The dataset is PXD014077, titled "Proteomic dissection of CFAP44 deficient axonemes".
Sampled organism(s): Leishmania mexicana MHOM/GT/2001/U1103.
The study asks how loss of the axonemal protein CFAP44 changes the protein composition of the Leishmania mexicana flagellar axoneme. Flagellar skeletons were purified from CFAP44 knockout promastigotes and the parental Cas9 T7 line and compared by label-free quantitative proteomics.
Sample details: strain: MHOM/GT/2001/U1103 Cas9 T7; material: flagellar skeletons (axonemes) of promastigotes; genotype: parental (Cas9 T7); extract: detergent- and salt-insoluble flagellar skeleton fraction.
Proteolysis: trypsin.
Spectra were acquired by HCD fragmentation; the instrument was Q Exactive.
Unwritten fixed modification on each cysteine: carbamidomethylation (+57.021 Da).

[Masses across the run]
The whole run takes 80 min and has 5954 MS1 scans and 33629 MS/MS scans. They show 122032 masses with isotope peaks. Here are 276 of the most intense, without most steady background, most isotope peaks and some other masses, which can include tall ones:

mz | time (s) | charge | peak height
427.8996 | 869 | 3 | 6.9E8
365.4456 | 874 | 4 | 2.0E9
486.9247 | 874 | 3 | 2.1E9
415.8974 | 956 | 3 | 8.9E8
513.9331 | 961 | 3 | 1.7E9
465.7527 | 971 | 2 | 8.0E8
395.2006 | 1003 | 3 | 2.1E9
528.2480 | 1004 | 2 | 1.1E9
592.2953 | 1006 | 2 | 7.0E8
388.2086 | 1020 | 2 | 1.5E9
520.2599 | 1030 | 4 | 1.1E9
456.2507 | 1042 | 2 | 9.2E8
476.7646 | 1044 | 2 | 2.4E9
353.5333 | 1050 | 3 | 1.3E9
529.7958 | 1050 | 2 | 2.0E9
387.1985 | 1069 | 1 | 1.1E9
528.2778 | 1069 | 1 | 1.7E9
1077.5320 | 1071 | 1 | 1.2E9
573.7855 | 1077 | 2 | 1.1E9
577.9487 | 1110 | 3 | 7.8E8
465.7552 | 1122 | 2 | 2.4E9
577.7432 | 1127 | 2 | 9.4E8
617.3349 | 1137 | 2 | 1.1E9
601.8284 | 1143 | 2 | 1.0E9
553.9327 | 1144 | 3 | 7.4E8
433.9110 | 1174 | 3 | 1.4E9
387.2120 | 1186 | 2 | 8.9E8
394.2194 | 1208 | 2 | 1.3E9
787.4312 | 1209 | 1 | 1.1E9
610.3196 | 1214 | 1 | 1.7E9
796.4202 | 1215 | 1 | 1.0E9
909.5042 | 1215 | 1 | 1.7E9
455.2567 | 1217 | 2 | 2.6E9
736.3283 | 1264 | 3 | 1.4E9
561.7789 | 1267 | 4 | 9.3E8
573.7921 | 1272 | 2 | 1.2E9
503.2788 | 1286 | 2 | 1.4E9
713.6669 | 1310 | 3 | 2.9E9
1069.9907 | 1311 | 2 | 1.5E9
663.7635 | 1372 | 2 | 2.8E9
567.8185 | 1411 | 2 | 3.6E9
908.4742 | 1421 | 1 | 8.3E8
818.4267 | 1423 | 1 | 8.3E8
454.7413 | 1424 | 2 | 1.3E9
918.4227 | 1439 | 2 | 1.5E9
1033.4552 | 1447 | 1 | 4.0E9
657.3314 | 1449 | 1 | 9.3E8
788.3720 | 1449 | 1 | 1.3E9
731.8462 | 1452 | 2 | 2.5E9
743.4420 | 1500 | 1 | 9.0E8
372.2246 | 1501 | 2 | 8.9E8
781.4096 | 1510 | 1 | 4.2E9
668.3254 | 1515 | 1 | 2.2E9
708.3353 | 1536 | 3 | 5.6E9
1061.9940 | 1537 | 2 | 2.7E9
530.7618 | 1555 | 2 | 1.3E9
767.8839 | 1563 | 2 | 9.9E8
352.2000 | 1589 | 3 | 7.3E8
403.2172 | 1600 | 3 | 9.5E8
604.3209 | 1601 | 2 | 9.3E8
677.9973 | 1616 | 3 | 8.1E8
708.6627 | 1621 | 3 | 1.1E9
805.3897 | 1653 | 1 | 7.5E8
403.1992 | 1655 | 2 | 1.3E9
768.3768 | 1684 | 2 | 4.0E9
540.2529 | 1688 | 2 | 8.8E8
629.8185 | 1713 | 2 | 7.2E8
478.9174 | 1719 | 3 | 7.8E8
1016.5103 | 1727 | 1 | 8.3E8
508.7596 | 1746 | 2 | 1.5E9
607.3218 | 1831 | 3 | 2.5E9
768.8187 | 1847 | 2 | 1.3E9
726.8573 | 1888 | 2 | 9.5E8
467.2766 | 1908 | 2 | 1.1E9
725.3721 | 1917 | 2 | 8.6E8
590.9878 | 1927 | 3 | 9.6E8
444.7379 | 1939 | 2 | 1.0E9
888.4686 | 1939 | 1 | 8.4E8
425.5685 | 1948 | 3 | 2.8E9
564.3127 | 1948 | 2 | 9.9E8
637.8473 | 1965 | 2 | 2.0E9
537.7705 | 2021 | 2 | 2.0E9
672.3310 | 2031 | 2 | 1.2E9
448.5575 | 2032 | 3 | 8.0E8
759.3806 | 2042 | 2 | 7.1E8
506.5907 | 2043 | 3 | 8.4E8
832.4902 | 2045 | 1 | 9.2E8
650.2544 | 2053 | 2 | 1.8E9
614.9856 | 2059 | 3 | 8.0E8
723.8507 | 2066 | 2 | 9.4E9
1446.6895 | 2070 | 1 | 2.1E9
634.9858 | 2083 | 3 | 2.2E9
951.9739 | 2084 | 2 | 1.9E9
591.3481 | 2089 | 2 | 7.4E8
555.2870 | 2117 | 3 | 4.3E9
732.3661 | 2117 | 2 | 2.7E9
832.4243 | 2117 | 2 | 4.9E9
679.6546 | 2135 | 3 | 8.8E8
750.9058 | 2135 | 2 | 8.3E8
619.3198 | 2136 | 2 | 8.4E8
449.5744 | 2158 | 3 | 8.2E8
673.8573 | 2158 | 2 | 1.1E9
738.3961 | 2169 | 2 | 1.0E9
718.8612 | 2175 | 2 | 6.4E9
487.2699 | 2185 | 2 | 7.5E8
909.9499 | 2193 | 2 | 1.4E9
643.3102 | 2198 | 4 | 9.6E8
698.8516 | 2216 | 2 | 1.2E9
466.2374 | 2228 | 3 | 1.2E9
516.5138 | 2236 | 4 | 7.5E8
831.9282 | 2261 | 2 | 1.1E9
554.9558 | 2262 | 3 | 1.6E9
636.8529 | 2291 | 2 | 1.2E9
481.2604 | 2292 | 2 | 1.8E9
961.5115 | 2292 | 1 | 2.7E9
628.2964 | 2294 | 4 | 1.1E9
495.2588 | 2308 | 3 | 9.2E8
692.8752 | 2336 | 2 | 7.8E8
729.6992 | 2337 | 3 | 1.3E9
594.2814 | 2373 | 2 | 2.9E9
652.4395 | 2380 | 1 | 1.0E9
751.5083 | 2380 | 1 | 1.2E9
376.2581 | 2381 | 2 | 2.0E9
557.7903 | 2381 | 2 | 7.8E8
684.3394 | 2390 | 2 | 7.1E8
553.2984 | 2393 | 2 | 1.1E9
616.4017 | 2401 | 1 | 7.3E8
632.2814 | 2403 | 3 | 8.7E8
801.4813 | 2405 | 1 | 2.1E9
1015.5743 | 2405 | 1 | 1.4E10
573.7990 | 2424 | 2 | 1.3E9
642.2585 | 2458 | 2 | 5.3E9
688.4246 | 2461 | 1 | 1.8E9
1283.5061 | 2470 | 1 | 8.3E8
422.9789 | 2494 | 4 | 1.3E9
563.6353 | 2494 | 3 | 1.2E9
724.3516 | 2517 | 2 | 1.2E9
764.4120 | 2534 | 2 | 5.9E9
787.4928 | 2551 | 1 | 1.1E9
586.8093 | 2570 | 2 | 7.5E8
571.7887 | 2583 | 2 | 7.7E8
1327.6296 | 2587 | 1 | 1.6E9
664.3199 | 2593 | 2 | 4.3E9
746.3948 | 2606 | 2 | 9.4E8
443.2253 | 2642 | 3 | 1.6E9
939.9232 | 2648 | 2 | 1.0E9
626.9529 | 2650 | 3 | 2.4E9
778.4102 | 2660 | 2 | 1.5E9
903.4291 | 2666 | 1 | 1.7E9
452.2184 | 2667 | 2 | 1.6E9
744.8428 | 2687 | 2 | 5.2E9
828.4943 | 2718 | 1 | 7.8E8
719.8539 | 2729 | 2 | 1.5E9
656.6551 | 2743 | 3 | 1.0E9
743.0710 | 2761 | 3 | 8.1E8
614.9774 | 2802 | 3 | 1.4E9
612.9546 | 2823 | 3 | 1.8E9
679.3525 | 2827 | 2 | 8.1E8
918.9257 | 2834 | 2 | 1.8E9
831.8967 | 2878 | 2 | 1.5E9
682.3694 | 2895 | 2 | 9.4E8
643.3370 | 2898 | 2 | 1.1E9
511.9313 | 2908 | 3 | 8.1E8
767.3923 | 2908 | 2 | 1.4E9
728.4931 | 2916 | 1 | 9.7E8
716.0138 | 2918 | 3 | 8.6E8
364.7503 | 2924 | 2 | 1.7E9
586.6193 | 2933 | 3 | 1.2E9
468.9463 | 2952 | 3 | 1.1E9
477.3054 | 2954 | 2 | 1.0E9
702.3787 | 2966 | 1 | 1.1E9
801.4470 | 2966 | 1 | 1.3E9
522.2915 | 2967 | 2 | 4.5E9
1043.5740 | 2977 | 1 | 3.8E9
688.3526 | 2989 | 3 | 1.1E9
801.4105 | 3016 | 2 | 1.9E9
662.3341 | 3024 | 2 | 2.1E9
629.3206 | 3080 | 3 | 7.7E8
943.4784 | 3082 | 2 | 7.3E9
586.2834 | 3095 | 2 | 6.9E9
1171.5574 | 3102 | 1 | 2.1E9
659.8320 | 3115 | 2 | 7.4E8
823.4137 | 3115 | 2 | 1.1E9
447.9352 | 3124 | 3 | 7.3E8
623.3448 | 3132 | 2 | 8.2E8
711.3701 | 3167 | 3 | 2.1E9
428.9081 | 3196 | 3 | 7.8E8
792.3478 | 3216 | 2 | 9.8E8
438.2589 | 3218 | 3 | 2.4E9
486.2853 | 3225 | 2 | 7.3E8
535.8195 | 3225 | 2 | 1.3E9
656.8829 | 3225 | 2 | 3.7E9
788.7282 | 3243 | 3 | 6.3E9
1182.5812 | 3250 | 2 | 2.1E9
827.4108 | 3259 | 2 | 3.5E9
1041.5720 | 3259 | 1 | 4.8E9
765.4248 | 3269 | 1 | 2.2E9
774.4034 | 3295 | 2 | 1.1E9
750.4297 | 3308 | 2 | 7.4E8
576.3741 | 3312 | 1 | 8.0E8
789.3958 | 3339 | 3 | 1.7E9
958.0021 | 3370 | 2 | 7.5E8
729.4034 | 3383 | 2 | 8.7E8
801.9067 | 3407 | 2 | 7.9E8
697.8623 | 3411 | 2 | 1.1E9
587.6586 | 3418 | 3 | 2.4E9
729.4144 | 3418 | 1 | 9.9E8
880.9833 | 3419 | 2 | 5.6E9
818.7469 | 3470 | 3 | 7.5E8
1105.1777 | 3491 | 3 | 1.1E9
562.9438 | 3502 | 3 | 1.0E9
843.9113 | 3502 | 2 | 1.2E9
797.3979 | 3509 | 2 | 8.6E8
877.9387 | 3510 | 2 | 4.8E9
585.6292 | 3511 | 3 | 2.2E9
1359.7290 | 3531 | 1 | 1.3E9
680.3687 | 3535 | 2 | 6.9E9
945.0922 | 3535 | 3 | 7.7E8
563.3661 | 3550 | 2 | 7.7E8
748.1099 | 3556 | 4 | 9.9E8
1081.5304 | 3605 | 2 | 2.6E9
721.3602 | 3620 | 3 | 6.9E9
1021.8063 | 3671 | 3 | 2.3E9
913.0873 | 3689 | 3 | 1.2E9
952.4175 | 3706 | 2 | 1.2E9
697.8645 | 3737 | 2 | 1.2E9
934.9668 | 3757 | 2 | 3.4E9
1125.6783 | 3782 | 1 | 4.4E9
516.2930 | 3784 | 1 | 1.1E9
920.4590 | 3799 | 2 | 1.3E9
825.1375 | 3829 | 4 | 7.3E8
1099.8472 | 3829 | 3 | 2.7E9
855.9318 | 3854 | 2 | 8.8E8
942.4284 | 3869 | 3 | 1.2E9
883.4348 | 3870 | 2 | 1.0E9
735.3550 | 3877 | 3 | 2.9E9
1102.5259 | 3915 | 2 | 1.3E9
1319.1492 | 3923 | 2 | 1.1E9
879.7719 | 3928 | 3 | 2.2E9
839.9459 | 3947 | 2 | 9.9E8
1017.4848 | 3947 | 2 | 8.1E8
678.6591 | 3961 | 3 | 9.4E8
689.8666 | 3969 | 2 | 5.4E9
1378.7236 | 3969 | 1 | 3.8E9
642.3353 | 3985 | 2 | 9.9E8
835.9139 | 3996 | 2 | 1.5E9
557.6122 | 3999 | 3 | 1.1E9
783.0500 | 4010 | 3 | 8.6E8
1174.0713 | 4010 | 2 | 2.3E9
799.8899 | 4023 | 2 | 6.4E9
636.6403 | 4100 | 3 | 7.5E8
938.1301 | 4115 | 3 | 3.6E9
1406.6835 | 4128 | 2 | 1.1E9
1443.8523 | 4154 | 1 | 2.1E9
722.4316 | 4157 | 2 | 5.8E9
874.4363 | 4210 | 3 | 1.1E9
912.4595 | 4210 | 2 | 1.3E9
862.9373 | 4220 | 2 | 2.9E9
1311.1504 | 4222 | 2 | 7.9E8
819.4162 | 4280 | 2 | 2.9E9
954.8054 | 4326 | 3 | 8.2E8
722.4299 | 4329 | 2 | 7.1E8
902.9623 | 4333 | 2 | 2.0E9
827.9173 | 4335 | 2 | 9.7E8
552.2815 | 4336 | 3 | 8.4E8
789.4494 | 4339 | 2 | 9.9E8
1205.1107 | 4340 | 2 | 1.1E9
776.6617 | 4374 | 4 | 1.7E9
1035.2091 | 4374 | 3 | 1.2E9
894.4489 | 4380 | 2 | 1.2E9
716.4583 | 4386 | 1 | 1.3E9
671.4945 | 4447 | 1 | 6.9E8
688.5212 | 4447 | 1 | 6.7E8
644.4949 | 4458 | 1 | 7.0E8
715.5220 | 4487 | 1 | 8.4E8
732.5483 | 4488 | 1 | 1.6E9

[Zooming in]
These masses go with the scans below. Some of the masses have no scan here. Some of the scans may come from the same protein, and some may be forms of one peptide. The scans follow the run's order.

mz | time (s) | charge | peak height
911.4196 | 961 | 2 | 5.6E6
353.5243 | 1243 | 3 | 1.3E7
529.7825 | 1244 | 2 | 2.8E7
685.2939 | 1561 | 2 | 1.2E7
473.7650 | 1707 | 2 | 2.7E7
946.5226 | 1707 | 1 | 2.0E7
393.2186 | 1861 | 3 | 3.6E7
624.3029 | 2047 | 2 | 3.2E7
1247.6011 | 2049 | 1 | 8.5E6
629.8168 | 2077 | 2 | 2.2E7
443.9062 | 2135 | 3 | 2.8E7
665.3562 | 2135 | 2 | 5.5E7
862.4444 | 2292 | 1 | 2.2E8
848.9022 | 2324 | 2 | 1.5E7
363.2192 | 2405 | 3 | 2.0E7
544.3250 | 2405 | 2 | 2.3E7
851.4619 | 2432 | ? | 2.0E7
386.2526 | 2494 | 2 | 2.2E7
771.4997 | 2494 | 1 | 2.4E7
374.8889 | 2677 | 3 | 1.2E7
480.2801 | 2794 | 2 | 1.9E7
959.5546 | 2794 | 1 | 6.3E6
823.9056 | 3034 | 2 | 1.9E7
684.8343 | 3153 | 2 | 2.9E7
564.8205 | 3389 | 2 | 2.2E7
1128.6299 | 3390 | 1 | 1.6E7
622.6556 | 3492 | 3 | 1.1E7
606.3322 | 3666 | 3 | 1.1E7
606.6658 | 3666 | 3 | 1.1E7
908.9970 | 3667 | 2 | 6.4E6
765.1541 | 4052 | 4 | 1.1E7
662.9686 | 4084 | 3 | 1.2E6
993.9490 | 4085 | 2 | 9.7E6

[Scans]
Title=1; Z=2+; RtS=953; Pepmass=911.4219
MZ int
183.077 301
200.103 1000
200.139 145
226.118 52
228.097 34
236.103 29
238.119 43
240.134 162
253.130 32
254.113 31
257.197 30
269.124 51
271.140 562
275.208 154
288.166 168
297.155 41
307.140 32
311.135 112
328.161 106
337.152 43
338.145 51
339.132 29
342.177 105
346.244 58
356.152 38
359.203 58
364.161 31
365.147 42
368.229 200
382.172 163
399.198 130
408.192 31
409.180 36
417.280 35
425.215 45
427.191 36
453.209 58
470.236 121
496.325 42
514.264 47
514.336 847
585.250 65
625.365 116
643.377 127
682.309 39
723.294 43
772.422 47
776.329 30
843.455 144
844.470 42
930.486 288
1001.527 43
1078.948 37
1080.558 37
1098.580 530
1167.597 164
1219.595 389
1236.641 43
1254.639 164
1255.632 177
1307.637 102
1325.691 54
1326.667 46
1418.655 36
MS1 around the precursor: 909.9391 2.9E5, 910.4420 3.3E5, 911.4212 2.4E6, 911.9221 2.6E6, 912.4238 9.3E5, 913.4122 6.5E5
Best hit: unassigned

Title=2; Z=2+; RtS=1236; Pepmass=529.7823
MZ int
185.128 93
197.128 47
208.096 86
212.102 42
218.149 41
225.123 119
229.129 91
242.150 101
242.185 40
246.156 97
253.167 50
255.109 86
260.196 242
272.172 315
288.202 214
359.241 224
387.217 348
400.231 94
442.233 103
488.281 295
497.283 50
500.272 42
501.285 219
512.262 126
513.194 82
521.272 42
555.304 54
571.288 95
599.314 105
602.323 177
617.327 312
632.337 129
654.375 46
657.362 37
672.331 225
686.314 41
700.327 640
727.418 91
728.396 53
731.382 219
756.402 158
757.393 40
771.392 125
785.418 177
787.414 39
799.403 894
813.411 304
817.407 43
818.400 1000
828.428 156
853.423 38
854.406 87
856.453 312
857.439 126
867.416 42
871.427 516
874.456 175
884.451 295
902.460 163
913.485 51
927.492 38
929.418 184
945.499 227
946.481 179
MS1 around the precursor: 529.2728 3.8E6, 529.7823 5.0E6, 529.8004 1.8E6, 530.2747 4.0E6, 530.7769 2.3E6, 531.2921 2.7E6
Best hit: GIDREELAR [99%]
Protein: NAD-specific glutamate dehydrogenase (LMXM_15_1010, E9AQA0)
Fragment assignments: y2-NH3 229.13, y2 246.16, y3 359.24, y6^2+ 387.22, y4 488.28, prec-NH3^2+ 521.27, b5 571.29, y5-H2O 599.31, y5 617.33, a6 672.33, b6 700.33, y6-NH3 756.40, a7 785.42, b7 813.41, a8 856.45, b8-NH3 867.42, y7-NH3 871.43, b8 884.45

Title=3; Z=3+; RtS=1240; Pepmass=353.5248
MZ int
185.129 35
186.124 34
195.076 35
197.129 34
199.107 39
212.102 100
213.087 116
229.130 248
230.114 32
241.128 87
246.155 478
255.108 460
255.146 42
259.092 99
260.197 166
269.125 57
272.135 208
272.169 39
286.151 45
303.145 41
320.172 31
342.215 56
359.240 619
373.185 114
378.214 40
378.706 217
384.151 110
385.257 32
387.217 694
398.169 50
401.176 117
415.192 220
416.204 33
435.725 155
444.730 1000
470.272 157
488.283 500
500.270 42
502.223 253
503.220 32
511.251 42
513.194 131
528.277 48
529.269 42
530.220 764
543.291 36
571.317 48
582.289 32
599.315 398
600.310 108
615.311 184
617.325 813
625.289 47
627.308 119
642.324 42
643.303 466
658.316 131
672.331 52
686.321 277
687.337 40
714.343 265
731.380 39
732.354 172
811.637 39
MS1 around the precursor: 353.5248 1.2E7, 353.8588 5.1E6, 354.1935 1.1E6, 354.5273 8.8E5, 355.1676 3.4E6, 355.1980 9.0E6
Same neutral mass as scan 2, at another charge and at about the same time. The peaks in common include scan 2's y2, y3, y4, y5 and y6^2+.
Best hit: GIDREELAR [99%]
Protein: NAD-specific glutamate dehydrogenase (LMXM_15_1010, E9AQA0)
Fragment assignments: internal LA 185.13, y2-NH3 229.13, y2 246.16, internal EE 259.09, internal DR 272.14, internal RE 286.15, y3-NH3 342.22, y3 359.24, y6-H2O^2+ 378.21, y6-NH3^2+ 378.71, y6^2+ 387.22, internal DRE 401.18, internal REE 415.19, y7-H2O^2+ 435.73, y7^2+ 444.73, y4-H2O 470.27, y4 488.28, internal REEL 528.28, internal DREE 530.22, y5-H2O 599.32, y5 617.33

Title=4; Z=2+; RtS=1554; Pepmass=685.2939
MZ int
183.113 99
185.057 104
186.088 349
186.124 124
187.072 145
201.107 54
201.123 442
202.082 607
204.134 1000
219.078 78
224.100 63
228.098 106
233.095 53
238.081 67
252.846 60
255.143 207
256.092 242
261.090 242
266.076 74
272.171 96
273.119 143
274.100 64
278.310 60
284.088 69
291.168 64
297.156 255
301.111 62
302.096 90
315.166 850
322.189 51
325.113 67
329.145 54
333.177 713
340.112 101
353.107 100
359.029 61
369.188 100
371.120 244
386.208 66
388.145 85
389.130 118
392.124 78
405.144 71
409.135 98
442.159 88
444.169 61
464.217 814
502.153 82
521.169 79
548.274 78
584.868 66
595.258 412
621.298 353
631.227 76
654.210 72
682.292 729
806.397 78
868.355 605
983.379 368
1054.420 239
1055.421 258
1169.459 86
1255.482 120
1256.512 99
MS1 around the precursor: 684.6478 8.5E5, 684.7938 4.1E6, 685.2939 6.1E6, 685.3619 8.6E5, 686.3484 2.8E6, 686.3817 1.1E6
Best hit: ISNADGESMMEGK isolated at M+1 [99%]
Protein: NAD-specific glutamate dehydrogenase (LMXM_15_1010, E9AQA0)
Fragment assignments: b2-H2O 183.11, internal NA 186.09, y2-H2O 186.12, internal AD 187.07, b2 201.12, internal SN 202.08, y2 204.13, internal SM 219.08, internal ME-CO 233.10, internal ME 261.09, internal SNA 273.12, internal DGE-H2O 284.09, b3-H2O 297.16, internal DGE 302.10, b3 315.17, y3 333.18, b4 386.21, internal SNAD 388.15, internal DGES 389.13, internal GESM 405.14, y4 464.22, y5 595.26, y6 682.29, y8 868.36, y9 983.38, y10 1054.42, y10 isotope 1055.42, y12 1255.48

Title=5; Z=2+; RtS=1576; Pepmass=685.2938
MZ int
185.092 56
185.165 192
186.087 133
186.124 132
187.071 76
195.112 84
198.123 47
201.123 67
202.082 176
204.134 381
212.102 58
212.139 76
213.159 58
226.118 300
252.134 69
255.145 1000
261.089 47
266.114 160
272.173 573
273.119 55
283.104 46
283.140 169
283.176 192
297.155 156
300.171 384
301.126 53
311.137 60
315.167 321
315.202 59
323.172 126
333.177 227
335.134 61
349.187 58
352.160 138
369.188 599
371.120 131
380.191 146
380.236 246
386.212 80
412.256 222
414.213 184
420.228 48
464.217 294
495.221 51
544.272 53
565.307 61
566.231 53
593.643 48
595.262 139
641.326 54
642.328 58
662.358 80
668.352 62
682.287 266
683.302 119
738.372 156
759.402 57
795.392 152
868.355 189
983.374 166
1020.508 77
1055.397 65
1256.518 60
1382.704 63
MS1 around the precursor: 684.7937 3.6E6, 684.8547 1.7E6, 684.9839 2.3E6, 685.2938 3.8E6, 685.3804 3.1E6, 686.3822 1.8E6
Best hit: ISNADGESMMEGK isolated at M+1 [99%]
Protein: NAD-specific glutamate dehydrogenase (LMXM_15_1010, E9AQA0)
Fragment assignments: y2-H2O 186.12, b2 201.12, y2 204.13, internal SNA 273.12, b3-H2O 297.16, b3 315.17, y3 333.18, y4 464.22, y5 595.26, y6 682.29, y8 868.36, y9 983.37

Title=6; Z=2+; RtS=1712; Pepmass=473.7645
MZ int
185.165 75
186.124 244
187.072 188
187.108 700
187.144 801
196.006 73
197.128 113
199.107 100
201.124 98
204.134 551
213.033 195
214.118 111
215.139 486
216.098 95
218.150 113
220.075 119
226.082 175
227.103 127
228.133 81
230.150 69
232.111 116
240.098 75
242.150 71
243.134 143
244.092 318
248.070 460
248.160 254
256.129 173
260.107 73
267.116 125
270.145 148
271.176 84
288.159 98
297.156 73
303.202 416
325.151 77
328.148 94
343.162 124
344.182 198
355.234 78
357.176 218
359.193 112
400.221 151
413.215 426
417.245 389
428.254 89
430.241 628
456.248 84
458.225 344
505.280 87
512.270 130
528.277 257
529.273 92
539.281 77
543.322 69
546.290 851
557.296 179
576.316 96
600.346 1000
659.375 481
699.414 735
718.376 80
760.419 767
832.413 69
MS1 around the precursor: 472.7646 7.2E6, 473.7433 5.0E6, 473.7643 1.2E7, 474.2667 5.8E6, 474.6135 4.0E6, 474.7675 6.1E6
Best hit: SVTLENVGK [99%]
Protein: NAD-specific glutamate dehydrogenase (LMXM_15_1010, E9AQA0)
Fragment assignments: y2-H2O 186.12, b2 187.11, y2 204.13, b3-H2O 270.15, y3 303.20, internal ENV-H2O 325.15, internal ENV 343.16, internal TLE 344.18, internal LEN 357.18, y4-NH3 400.22, y4 417.25, internal LENV 456.25, internal TLEN 458.23, b5-H2O 512.27, y5-H2O 528.28, y5 546.29, y6 659.38, y7 760.42

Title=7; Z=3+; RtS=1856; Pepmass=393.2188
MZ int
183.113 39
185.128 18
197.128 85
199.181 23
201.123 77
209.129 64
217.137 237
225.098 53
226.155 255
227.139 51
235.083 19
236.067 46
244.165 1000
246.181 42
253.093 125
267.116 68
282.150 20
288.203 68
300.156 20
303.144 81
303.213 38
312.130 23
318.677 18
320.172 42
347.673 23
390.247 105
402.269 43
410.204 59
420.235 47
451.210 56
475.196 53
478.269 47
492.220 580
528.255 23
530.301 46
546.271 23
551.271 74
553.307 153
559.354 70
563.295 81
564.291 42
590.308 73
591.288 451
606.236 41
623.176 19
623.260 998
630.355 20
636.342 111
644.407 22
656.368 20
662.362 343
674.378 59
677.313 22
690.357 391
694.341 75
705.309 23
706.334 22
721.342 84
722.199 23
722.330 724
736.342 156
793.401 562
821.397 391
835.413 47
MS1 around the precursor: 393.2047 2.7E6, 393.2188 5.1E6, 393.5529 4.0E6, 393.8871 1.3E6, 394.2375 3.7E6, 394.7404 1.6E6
Best hit: no reliable match

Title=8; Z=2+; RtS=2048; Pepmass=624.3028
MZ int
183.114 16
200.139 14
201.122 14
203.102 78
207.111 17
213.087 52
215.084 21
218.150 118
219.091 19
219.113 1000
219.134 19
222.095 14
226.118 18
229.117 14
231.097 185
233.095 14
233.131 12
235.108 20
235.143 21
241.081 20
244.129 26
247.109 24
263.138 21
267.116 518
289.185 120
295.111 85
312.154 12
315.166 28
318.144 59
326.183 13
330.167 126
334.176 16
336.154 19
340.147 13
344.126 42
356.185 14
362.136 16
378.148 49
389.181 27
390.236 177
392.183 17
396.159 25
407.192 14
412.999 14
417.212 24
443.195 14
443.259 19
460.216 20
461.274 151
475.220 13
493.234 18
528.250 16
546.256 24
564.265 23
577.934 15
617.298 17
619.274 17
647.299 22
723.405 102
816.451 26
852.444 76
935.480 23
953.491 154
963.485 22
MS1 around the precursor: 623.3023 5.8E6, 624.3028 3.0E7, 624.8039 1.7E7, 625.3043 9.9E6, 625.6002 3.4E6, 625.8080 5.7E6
Best hit: YMTEVYATAAK [99%]
Protein: NAD-specific glutamate dehydrogenase (LMXM_15_1010, E9AQA0)
Fragment assignments: y2-H2O 200.14, y2-NH3 201.12, internal TE-CO 203.10, internal YA-CO 207.11, internal TE-H2O 213.09, internal MT-H2O 215.08, y2 218.15, internal ATA-H2O 226.12, internal EV 229.12, internal TE 231.10, internal MT 233.10, internal YA 235.11, internal VY-CO 235.14, internal ATA 244.13, internal VY 263.14, a2 267.12, y3 289.19, b2 295.11, internal TEV-H2O 312.15, internal ATAA 315.17, internal YAT-H2O 318.14, internal TEV 330.17, internal VYA 334.18, internal YAT 336.15, internal MTE-H2O 344.13, internal MTE 362.14, b3-H2O 378.15, y4 390.24, internal EVY 392.18, b3 396.16, internal YATA 407.19, y5-H2O 443.26, y5 461.27, y7 723.41, y8 852.44, y9-H2O 935.48, y9 953.49

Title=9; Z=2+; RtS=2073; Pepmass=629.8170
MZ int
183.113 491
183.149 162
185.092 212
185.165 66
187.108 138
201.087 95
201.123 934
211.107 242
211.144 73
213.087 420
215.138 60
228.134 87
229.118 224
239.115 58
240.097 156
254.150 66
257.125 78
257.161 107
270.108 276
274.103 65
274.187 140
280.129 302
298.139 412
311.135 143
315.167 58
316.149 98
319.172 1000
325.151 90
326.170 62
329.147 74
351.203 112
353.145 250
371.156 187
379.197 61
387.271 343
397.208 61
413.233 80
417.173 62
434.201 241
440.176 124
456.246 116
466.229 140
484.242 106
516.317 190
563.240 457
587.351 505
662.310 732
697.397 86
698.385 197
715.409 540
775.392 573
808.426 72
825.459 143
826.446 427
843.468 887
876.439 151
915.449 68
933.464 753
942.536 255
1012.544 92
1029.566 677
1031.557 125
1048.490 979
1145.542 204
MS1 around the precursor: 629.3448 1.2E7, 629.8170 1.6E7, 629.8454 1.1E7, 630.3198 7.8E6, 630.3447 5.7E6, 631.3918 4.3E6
Best hit: LPDGTLVEDGSR [99%]
Protein: NAD-specific glutamate dehydrogenase (LMXM_15_1010, E9AQA0)
Fragment assignments: a2 183.15, b2 211.14, internal PDG 270.11, internal DGT 274.10, y3 319.17, b3 326.17, internal PDGT 371.16, y7-H2O^2+ 379.20, y4-NH3 417.17, y4 434.20, a5 456.25, b5-H2O 466.23, b5 484.24, y5 563.24, y6 662.31, y7 775.39, y8 876.44, y9-H2O 915.45, y9 933.46, y10 1048.49, y11 1145.54
Probable second peptide in the scan: EVSVQQAEIVR (2+), giving b2 229.12, y2 274.19, b3 316.15, y3 387.27, y4 516.32, y5 587.35, y6 715.41, y7 843.47, y8 942.54, y9 1029.57

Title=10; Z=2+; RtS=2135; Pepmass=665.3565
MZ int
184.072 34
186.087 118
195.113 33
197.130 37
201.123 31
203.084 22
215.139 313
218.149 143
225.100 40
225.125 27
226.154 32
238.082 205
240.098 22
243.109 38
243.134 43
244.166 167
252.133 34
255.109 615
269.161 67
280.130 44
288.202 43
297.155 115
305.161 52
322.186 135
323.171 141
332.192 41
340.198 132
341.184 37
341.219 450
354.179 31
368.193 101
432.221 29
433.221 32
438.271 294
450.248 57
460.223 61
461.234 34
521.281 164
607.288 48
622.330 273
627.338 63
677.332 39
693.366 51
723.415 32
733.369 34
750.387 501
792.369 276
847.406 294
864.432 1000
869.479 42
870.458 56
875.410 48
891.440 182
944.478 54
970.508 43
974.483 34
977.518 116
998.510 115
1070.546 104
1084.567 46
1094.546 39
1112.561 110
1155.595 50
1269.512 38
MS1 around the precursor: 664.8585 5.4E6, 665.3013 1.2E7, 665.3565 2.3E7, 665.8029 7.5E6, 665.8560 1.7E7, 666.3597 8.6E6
Best hit: EILDRIEENAK [99%]
Protein: NAD-specific glutamate dehydrogenase (LMXM_15_1010, E9AQA0)
Fragment assignments: y2-NH3 201.12, a2 215.14, y2 218.15, b2-H2O 225.13, b2 243.13, y3 332.19, y4 461.23, b5 627.34, b6-NH3 723.42, b7 869.48, y8 974.48, b8 998.51, y9-NH3 1070.55, a9 1084.57, b9-H2O 1094.55, b9 1112.56

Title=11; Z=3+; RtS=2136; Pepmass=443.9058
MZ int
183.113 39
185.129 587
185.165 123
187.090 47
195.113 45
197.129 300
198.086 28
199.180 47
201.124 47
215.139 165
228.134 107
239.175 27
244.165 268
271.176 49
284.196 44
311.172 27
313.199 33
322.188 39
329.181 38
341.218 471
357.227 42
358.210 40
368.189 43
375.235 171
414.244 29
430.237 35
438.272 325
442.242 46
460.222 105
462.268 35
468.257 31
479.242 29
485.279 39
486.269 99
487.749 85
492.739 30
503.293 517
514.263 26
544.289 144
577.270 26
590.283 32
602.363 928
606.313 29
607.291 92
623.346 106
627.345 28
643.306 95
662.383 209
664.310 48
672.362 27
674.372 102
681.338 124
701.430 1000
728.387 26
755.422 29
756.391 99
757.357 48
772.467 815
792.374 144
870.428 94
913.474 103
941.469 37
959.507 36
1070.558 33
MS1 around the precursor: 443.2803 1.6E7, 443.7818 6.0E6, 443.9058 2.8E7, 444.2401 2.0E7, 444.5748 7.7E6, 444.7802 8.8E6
Best hit: EILDRIEENAK [90%]
Protein: NAD-specific glutamate dehydrogenase (LMXM_15_1010, E9AQA0)
Fragment assignments: y2-NH3 201.12, a2 215.14, y7^2+ 430.24, y8-NH3^2+ 479.24, y8^2+ 487.75, y9^2+ 544.29, y5 590.28, b5 627.35, y9-NH3 1070.56
Probable second peptide in the scan: IAVVQSLR (2+), giving b2 185.13, b3 284.20, y3 375.24, y4 503.29, y5 602.36, y6 701.43, y7 772.47

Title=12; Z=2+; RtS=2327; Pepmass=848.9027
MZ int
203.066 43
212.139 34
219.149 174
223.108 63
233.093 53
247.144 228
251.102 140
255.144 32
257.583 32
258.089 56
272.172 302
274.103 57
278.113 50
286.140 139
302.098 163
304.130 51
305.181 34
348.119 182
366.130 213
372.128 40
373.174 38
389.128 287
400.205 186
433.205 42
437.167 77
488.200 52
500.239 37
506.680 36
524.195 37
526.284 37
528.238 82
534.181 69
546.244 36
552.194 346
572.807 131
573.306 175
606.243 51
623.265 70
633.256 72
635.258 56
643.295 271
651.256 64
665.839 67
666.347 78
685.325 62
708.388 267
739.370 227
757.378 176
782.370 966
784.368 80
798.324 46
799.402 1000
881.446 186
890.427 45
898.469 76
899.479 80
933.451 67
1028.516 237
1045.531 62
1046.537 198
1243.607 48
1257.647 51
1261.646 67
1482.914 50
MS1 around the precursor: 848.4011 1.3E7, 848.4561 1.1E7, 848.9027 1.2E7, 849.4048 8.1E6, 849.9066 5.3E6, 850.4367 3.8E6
Best hit: YSDADVFVPCGGRPR isolated at M+1 [99%]
Protein: NAD-specific glutamate dehydrogenase (LMXM_15_1010, E9AQA0)
Fragment assignments: internal SD 203.07, internal VF-CO 219.15, a2 223.11, b2-H2O 233.09, internal VF 247.14, b2 251.10, y2-NH3 255.14, internal PC 258.09, y2 272.17, internal SDA 274.10, internal ADV 286.14, internal DAD 302.10, b3-H2O 348.12, b3 366.13, internal SDAD 389.13, y7^2+ 400.21, b4 437.17, a5 524.20, internal PCGGR 528.24, b5-H2O 534.18, b5 552.19, y10^2+ 572.81, y10^2+ isotope 573.31, a6 623.27, b6-H2O 633.26, b6 651.26, y12^2+ 665.84, y6-NH3 685.33, y7-NH3 782.37, b7 798.32, y7 799.40, y8-NH3 881.45, y8 898.47, y8 isotope 899.48, y9-NH3 1028.52, y9 1045.53, y9 isotope 1046.54

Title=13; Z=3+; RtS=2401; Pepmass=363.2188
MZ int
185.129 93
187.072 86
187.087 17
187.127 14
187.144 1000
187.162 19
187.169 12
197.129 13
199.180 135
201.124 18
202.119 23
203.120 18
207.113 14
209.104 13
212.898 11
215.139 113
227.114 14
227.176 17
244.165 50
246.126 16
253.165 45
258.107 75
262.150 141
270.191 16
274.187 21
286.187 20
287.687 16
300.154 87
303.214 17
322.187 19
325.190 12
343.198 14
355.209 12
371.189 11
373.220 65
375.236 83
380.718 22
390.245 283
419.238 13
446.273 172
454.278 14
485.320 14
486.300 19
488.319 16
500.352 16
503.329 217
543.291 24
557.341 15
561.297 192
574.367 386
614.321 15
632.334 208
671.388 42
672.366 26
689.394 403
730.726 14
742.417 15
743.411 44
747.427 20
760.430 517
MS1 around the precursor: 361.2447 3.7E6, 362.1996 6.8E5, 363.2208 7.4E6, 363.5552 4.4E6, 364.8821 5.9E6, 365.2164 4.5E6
Best hit: TLIADALSRK [90%]
Protein: NAD-specific glutamate dehydrogenase (LMXM_15_1010, E9AQA0)
Fragment assignments: internal IA 185.13, internal AD 187.07, a2 187.14, b2-H2O 197.13, internal LI-CO 199.18, internal LS 201.12, b2 215.14, internal LI 227.18, internal ADA 258.11, y2-NH3 286.19, y5^2+ 287.69, internal IAD 300.15, y2 303.21, internal IADA 371.19, y3-NH3 373.22, y7^2+ 380.72, y3 390.25, y4-H2O 485.32, y4-NH3 486.30, y4 503.33, y5-NH3 557.34, y5 574.37, y6-H2O 671.39, y6-NH3 672.37, y6 689.39, y7-H2O 742.42, y7-NH3 743.41, y7 760.43

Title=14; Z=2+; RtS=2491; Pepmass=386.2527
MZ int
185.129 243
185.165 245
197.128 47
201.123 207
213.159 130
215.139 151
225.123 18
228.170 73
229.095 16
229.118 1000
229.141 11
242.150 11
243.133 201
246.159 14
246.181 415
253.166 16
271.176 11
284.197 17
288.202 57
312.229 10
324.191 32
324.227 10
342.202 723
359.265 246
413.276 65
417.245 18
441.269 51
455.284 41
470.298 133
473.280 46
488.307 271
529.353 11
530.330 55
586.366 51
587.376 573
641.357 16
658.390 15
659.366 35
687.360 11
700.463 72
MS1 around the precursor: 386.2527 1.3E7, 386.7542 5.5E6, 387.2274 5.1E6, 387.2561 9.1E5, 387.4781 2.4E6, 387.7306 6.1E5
Best hit: ALVELVK [99%]
Protein: Albumin (ALB, P02768, Homo sapiens), a common contaminant
Fragment assignments: b2 185.13, y2-H2O 228.17, y2 246.18, b3 284.20, internal LVE-H2O 324.19, internal LVE 342.20, y3 359.27, internal VELV 441.27, internal LVEL 455.28, y4-H2O 470.30, y4 488.31, y5 587.38, y6 700.46

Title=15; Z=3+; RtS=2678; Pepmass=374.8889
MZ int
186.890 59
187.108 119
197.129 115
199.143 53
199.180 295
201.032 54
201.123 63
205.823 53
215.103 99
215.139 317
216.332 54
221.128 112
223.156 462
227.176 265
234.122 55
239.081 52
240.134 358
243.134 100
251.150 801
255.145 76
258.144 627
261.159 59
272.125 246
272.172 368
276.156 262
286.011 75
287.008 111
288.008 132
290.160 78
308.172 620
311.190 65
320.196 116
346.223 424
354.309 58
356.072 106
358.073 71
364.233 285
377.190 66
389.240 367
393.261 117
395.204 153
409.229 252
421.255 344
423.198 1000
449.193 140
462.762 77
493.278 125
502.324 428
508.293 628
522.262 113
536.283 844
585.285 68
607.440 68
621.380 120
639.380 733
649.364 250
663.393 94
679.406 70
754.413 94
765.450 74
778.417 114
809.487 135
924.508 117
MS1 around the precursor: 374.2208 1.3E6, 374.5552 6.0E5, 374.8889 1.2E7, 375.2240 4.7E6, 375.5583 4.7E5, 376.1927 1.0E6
Best hit: VVDGLHLLEK [99%]
Protein: Peptidyl-prolyl cis-trans isomerase (LMXM_29_0020, E9B0C7)
Fragment assignments: b2 199.14, y2-H2O 258.14, internal VDG 272.13, y2 276.16, internal GLH 308.17, y5-H2O^2+ 311.19, y5^2+ 320.20, internal LHL 364.23, y3 389.24, internal GLHL 421.26, internal DGLH 423.20, y8^2+ 462.76, internal HLLE 493.28, y4 502.32, y5 639.38, y7 809.49, y8 924.51

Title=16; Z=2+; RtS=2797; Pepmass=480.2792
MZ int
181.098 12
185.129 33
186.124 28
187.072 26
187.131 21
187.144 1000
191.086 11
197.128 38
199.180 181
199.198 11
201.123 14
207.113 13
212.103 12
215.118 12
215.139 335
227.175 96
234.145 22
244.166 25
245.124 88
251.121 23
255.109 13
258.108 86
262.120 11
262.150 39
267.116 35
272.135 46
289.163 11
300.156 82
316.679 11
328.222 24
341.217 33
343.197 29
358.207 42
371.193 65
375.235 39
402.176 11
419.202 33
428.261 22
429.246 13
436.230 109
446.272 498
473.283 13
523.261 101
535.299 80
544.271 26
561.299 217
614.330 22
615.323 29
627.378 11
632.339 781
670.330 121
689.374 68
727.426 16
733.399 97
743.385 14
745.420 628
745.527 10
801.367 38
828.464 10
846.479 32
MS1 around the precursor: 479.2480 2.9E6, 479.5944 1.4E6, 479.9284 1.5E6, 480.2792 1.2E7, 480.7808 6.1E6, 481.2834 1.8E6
Against scan 13, this peptide measures about 128.09 Da lighter. Recurring here: scan 13's b2. Shifted by that mass: that scan's y3 to 262.15 (y2 here), y4 to 375.24 (y3 here), y5 to 446.27 (y4 here), y6 to 561.30 (y5 here), y7 to 632.34 (y6 here).
Best hit: TLIADALSR [99%]
Protein: NAD-specific glutamate dehydrogenase (LMXM_15_1010, E9AQA0)
Fragment assignments: internal IA 185.13, internal AD 187.07, a2 187.14, b2-H2O 197.13, internal LI-CO 199.18, internal LS 201.12, b2 215.14, internal LI 227.18, y2-NH3 245.12, internal ADA 258.11, y2 262.15, internal IAD 300.16, b3 328.22, y3-NH3 358.21, internal IADA 371.19, y3 375.24, y4-H2O 428.26, y4-NH3 429.25, y4 446.27, y5-NH3 544.27, y5 561.30, y6-H2O 614.33, y6 632.34, y7 745.42

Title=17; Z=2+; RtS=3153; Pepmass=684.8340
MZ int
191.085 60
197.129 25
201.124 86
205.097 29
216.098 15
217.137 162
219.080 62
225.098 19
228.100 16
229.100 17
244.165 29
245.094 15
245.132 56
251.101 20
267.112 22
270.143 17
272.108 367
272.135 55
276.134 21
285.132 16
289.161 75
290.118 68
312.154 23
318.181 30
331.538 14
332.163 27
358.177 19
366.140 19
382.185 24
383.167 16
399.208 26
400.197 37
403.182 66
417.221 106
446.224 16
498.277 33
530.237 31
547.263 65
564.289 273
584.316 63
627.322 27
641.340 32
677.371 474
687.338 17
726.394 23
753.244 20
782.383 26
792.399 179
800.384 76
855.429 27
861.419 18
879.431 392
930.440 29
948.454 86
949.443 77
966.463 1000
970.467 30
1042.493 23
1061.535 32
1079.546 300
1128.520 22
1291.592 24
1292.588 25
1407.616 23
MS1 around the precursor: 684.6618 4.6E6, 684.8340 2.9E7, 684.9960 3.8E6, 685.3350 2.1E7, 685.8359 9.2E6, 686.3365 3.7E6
Best hit: ASMLSSDIFQNR [99%]
Protein: NAD-specific glutamate dehydrogenase (LMXM_15_1010, E9AQA0)
Fragment assignments: internal SM-CO 191.09, internal LS 201.12, internal ML-CO 217.14, internal SM 219.08, internal ML 245.13, b3-H2O 272.11, y2-NH3 272.14, internal FQ 276.13, y2 289.16, b3 290.12, internal SML 332.16, y3-H2O 399.21, y3-NH3 400.20, internal LSSD 403.18, y3 417.22, y4-NH3 547.26, y4 564.29, y5 677.37, y6 792.40, y7-H2O 861.42, y7 879.43, y8-H2O 948.45, y8-NH3 949.44, y8 966.46, y9-H2O 1061.54, y9 1079.55
Probable second peptide in the scan: FGLLSQDYSADEVEHSVR (3+), giving b2 205.10, b3 318.18, y4 498.28, y5 627.32, y7 855.43, y10 1128.52, y11 1291.59

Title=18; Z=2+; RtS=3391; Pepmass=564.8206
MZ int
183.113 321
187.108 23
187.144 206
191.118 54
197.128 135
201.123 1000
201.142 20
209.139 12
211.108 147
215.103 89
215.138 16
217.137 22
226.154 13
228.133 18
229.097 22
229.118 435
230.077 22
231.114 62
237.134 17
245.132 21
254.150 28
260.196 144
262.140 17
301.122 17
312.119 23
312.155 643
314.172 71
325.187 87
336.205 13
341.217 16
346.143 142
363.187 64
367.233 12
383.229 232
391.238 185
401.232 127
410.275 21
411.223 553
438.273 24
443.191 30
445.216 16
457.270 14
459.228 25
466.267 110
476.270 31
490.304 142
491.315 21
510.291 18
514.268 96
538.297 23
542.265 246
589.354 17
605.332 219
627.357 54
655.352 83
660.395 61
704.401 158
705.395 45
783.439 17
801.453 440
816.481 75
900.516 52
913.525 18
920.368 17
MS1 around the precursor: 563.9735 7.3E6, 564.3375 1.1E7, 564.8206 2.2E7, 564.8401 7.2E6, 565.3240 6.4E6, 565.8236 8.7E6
Best hit: EVVPVDVMLK [99%]
Protein: NAD-specific glutamate dehydrogenase (LMXM_15_1010, E9AQA0)
Fragment assignments: internal VD-CO 187.11, internal VP 197.13, a2 201.12, b2-H2O 211.11, internal VD 215.10, internal ML-CO 217.14, b2 229.12, internal VM 231.11, internal ML 245.13, y2 260.20, internal PVD 312.16, internal VDV 314.17, internal DVM 346.14, y3 391.24, y7^2+ 401.23, internal VPVD 411.22, internal DVML 459.23, y4 490.30, internal PVDVM 542.27, y5 605.33, internal PVDVML 655.35, y6 704.40, y7-H2O 783.44, y7 801.45, y8 900.52

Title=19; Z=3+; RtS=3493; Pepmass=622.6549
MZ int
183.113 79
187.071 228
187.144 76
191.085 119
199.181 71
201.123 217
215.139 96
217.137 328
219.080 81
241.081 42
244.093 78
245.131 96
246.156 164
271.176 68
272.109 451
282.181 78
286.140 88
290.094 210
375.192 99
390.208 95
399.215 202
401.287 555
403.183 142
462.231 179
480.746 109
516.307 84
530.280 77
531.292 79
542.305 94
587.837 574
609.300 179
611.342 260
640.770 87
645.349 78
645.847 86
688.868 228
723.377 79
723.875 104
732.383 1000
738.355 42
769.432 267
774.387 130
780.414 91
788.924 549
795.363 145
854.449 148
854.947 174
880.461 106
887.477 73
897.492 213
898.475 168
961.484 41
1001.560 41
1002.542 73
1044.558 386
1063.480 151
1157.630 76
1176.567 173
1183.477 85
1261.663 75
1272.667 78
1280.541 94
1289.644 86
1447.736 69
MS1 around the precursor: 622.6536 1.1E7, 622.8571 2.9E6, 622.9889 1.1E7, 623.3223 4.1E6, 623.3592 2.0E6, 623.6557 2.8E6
Best hit: ASMLSSDIFQNRDLIR [99%]
Protein: NAD-specific glutamate dehydrogenase (LMXM_15_1010, E9AQA0)
Fragment assignments: internal LS-H2O 183.11, internal SM-CO 191.09, internal LS 201.12, internal ML-CO 217.14, internal SM 219.08, internal ML 245.13, y2-NH3 271.18, b3-H2O 272.11, y3 401.29, internal LSSD 403.18, y8^2+ 531.29, y9^2+ 587.84, y10^2+ 645.35, y10^2+ isotope 645.85, y11^2+ 688.87, y12-H2O^2+ 723.38, y12-NH3^2+ 723.88, y12^2+ 732.38, y6-NH3 769.43, y13-NH3^2+ 780.41, y13^2+ 788.92, y14^2+ 854.45, y14^2+ isotope 854.95, y7-NH3 897.49, y8-NH3 1044.56, b10-NH3 1063.48, y10-NH3 1272.67

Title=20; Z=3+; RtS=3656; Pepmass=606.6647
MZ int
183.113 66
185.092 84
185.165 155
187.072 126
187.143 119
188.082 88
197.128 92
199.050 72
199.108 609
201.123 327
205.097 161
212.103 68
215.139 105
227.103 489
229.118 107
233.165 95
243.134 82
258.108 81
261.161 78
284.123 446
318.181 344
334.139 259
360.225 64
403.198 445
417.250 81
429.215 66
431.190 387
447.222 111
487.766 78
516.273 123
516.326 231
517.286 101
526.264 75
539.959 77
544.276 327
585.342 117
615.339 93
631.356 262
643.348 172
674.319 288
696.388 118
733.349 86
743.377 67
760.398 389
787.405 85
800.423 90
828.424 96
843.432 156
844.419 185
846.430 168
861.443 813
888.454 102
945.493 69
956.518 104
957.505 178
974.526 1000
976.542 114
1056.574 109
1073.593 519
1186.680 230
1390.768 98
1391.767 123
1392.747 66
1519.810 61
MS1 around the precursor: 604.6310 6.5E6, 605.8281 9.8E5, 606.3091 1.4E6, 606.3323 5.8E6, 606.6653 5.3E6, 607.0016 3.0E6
Best hit: LSPEGFLVLTEDRNVK isolated at M+1 [99%]
Protein: NAD-specific glutamate dehydrogenase (LMXM_15_1010, E9AQA0)
Fragment assignments: b2-H2O 183.11, internal SP 185.09, internal EG 187.07, internal LT-CO 187.14, internal LT-H2O 197.13, internal PE-CO 199.11, b2 201.12, internal GF 205.10, internal LT 215.14, internal PE 227.10, internal FL-CO 233.17, internal FL 261.16, internal PEG 284.12, internal GFL 318.18, internal EGF 334.14, y3 360.23, internal GFLV 417.25, internal PEGF 431.19, internal EGFL 447.22, y8^2+ 487.77, y4 516.33, internal PEGFL 544.28, y5 631.36, internal PEGFLV 643.35, y6 760.40, y14-NH3^2+ 800.42, y7-H2O 843.43, y7-NH3 844.42, y7 861.44, y8-H2O 956.52, y8-NH3 957.51, y8 974.53, y9-NH3 1056.57, y9 1073.59, y10 1186.68, y12 1390.77, y12 isotope 1391.77, y13 1519.81

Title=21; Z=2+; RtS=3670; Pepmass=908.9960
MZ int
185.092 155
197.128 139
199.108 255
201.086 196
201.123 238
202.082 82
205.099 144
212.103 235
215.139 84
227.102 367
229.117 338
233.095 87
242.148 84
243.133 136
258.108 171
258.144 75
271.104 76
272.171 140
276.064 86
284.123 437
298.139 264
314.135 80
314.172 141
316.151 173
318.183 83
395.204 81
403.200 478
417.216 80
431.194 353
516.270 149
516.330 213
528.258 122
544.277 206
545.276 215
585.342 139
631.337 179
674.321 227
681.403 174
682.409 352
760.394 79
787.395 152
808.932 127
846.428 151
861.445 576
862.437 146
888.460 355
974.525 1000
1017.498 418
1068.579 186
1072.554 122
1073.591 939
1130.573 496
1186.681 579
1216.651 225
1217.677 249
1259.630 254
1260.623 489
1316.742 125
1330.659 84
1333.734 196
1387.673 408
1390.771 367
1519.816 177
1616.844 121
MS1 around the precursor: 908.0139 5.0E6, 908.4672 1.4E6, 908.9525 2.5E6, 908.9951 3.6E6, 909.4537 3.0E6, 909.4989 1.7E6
Best hit: LSPEGFLVLTEDRNVK [99%]
Protein: NAD-specific glutamate dehydrogenase (LMXM_15_1010, E9AQA0)
Fragment assignments: b2 201.12, internal PEG 284.12, internal SPE 314.14, internal GFL 318.18, internal PEGF 431.19, y4 516.33, internal PEGFL 544.28, y10-NH3^2+ 585.34, y6 760.39, y14^2+ 808.93, y7 861.45, y8 974.53, y9 1073.59, y10 1186.68, y11-NH3 1316.74, y11 1333.73, y12 1390.77, y13 1519.82, y14 1616.84
Probable second peptide in the scan: LDSLGAELETIEQQNR (2+), giving b2 229.12, b3 316.15, y4 545.28, y5 674.32, y8 1017.50, y9 1130.57, y10 1259.63, y11 1330.66, y12 1387.67

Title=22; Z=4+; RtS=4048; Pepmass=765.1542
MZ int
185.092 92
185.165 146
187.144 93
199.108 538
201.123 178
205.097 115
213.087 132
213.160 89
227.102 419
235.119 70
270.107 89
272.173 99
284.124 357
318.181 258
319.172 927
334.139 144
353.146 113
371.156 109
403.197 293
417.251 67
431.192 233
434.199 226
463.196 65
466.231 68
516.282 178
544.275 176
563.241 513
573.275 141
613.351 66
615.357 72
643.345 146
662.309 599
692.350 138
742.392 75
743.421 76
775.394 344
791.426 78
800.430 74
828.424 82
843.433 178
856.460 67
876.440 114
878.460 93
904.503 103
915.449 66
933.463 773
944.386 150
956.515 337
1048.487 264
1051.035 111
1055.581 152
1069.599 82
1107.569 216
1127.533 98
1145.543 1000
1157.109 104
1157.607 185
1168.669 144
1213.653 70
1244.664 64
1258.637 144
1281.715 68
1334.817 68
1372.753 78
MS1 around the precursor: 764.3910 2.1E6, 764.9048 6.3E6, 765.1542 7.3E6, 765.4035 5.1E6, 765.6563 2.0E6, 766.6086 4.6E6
Best hit: LSPEGFLVLTEDRNVKLPDGTLVEDGSR isolated at M+1 [99%]
Protein: NAD-specific glutamate dehydrogenase (LMXM_15_1010, E9AQA0)
Fragment assignments: internal SP 185.09, internal LV-CO 185.17, internal PE-CO 199.11, b2 201.12, internal GF 205.10, internal PD 213.09, internal LV 213.16, internal PE 227.10, internal PDG 270.11, internal PEG 284.12, internal GFL 318.18, y3 319.17, internal EGF 334.14, internal SPEG 371.16, internal GFLV 417.25, internal PEGF 431.19, y4 434.20, b5-H2O 466.23, internal PEGFL 544.28, y5 563.24, y11^2+ 573.28, internal PEGFLV 643.35, y6 662.31, y7 775.39, y8 876.44, y9-H2O 915.45, y9 933.46, y10 1048.49, y19^2+ 1051.04, y20^2+ 1107.57, y11-H2O 1127.53, y11 1145.54, y21^2+ 1157.11, y21^2+ isotope 1157.61, y22^2+ 1213.65, y12 1258.64

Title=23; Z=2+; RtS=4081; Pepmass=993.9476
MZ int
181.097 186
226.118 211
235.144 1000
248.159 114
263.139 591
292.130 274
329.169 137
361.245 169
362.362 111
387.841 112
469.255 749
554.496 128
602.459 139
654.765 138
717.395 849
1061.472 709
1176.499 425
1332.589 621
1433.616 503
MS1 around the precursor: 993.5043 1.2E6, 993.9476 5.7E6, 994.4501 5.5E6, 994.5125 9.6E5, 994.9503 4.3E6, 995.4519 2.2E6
Best hit: YVYQTGVDSNEFDFFR [90%]
Protein: NAD-specific glutamate dehydrogenase (LMXM_15_1010, E9AQA0)
Fragment assignments: a2 235.14, b2 263.14, internal YQ 292.13, y3 469.26, y8 1061.47, y9 1176.50, y11 1332.59

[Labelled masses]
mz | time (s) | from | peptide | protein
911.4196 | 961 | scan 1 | not assigned | -
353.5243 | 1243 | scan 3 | GIDREELAR | NAD-specific glutamate dehydrogenase (E9AQA0)
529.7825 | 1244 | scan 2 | GIDREELAR | NAD-specific glutamate dehydrogenase (E9AQA0)
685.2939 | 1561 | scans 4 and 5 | ISNADGESMMEGK isolated at M+1 | NAD-specific glutamate dehydrogenase (E9AQA0)
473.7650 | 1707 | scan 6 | SVTLENVGK | NAD-specific glutamate dehydrogenase (E9AQA0)
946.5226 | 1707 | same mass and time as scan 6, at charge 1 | SVTLENVGK | NAD-specific glutamate dehydrogenase (E9AQA0)
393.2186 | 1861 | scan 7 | not assigned | -
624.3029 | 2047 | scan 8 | YMTEVYATAAK | NAD-specific glutamate dehydrogenase (E9AQA0)
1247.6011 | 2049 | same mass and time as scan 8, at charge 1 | YMTEVYATAAK | NAD-specific glutamate dehydrogenase (E9AQA0)
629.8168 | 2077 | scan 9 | LPDGTLVEDGSR | NAD-specific glutamate dehydrogenase (E9AQA0)
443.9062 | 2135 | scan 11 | EILDRIEENAK | NAD-specific glutamate dehydrogenase (E9AQA0)
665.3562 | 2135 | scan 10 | EILDRIEENAK | NAD-specific glutamate dehydrogenase (E9AQA0)
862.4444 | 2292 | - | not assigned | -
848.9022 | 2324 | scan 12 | YSDADVFVPCGGRPR isolated at M+1 | NAD-specific glutamate dehydrogenase (E9AQA0)
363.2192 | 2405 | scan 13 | TLIADALSRK | NAD-specific glutamate dehydrogenase (E9AQA0)
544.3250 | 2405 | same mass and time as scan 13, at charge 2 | TLIADALSRK | NAD-specific glutamate dehydrogenase (E9AQA0)
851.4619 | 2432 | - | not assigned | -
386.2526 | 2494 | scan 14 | ALVELVK | ALB of Homo sapiens, a contaminant
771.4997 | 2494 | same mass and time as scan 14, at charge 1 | ALVELVK | ALB of Homo sapiens, a contaminant
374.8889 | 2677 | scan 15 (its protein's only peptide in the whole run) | VVDGLHLLEK | Peptidyl-prolyl cis-trans isomerase (E9B0C7) (rests on one peptide)
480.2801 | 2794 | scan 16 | TLIADALSR | NAD-specific glutamate dehydrogenase (E9AQA0)
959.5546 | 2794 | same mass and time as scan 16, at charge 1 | TLIADALSR | NAD-specific glutamate dehydrogenase (E9AQA0)
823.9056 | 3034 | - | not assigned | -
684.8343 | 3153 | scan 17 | ASMLSSDIFQNR | NAD-specific glutamate dehydrogenase (E9AQA0)
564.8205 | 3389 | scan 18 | EVVPVDVMLK | NAD-specific glutamate dehydrogenase (E9AQA0)
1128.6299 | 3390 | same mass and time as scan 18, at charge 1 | EVVPVDVMLK | NAD-specific glutamate dehydrogenase (E9AQA0)
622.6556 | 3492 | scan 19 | ASMLSSDIFQNRDLIR | NAD-specific glutamate dehydrogenase (E9AQA0)
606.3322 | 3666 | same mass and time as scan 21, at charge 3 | LSPEGFLVLTEDRNVK | NAD-specific glutamate dehydrogenase (E9AQA0)
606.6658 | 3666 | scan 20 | LSPEGFLVLTEDRNVK isolated at M+1 | NAD-specific glutamate dehydrogenase (E9AQA0)
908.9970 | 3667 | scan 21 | LSPEGFLVLTEDRNVK | NAD-specific glutamate dehydrogenase (E9AQA0)
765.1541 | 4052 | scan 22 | LSPEGFLVLTEDRNVKLPDGTLVEDGSR isolated at M+1 | NAD-specific glutamate dehydrogenase (E9AQA0)
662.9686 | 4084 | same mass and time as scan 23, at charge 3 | YVYQTGVDSNEFDFFR | NAD-specific glutamate dehydrogenase (E9AQA0)
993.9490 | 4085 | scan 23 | YVYQTGVDSNEFDFFR | NAD-specific glutamate dehydrogenase (E9AQA0)

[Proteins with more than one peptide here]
- Scans 2, 3, 4, 5, 6, 8, 9, 10, 11, 12, 13, 16, 17, 18, 19, 20, 21, 22 and 23: 15 peptides of NAD-specific glutamate dehydrogenase (LMXM_15_1010, E9AQA0). These scans cover residues 700-708, 724-751, 761-784, 788-800, 888-898, 917-926, 932-947, 960-969 and 988-1014 of its 1017 residues.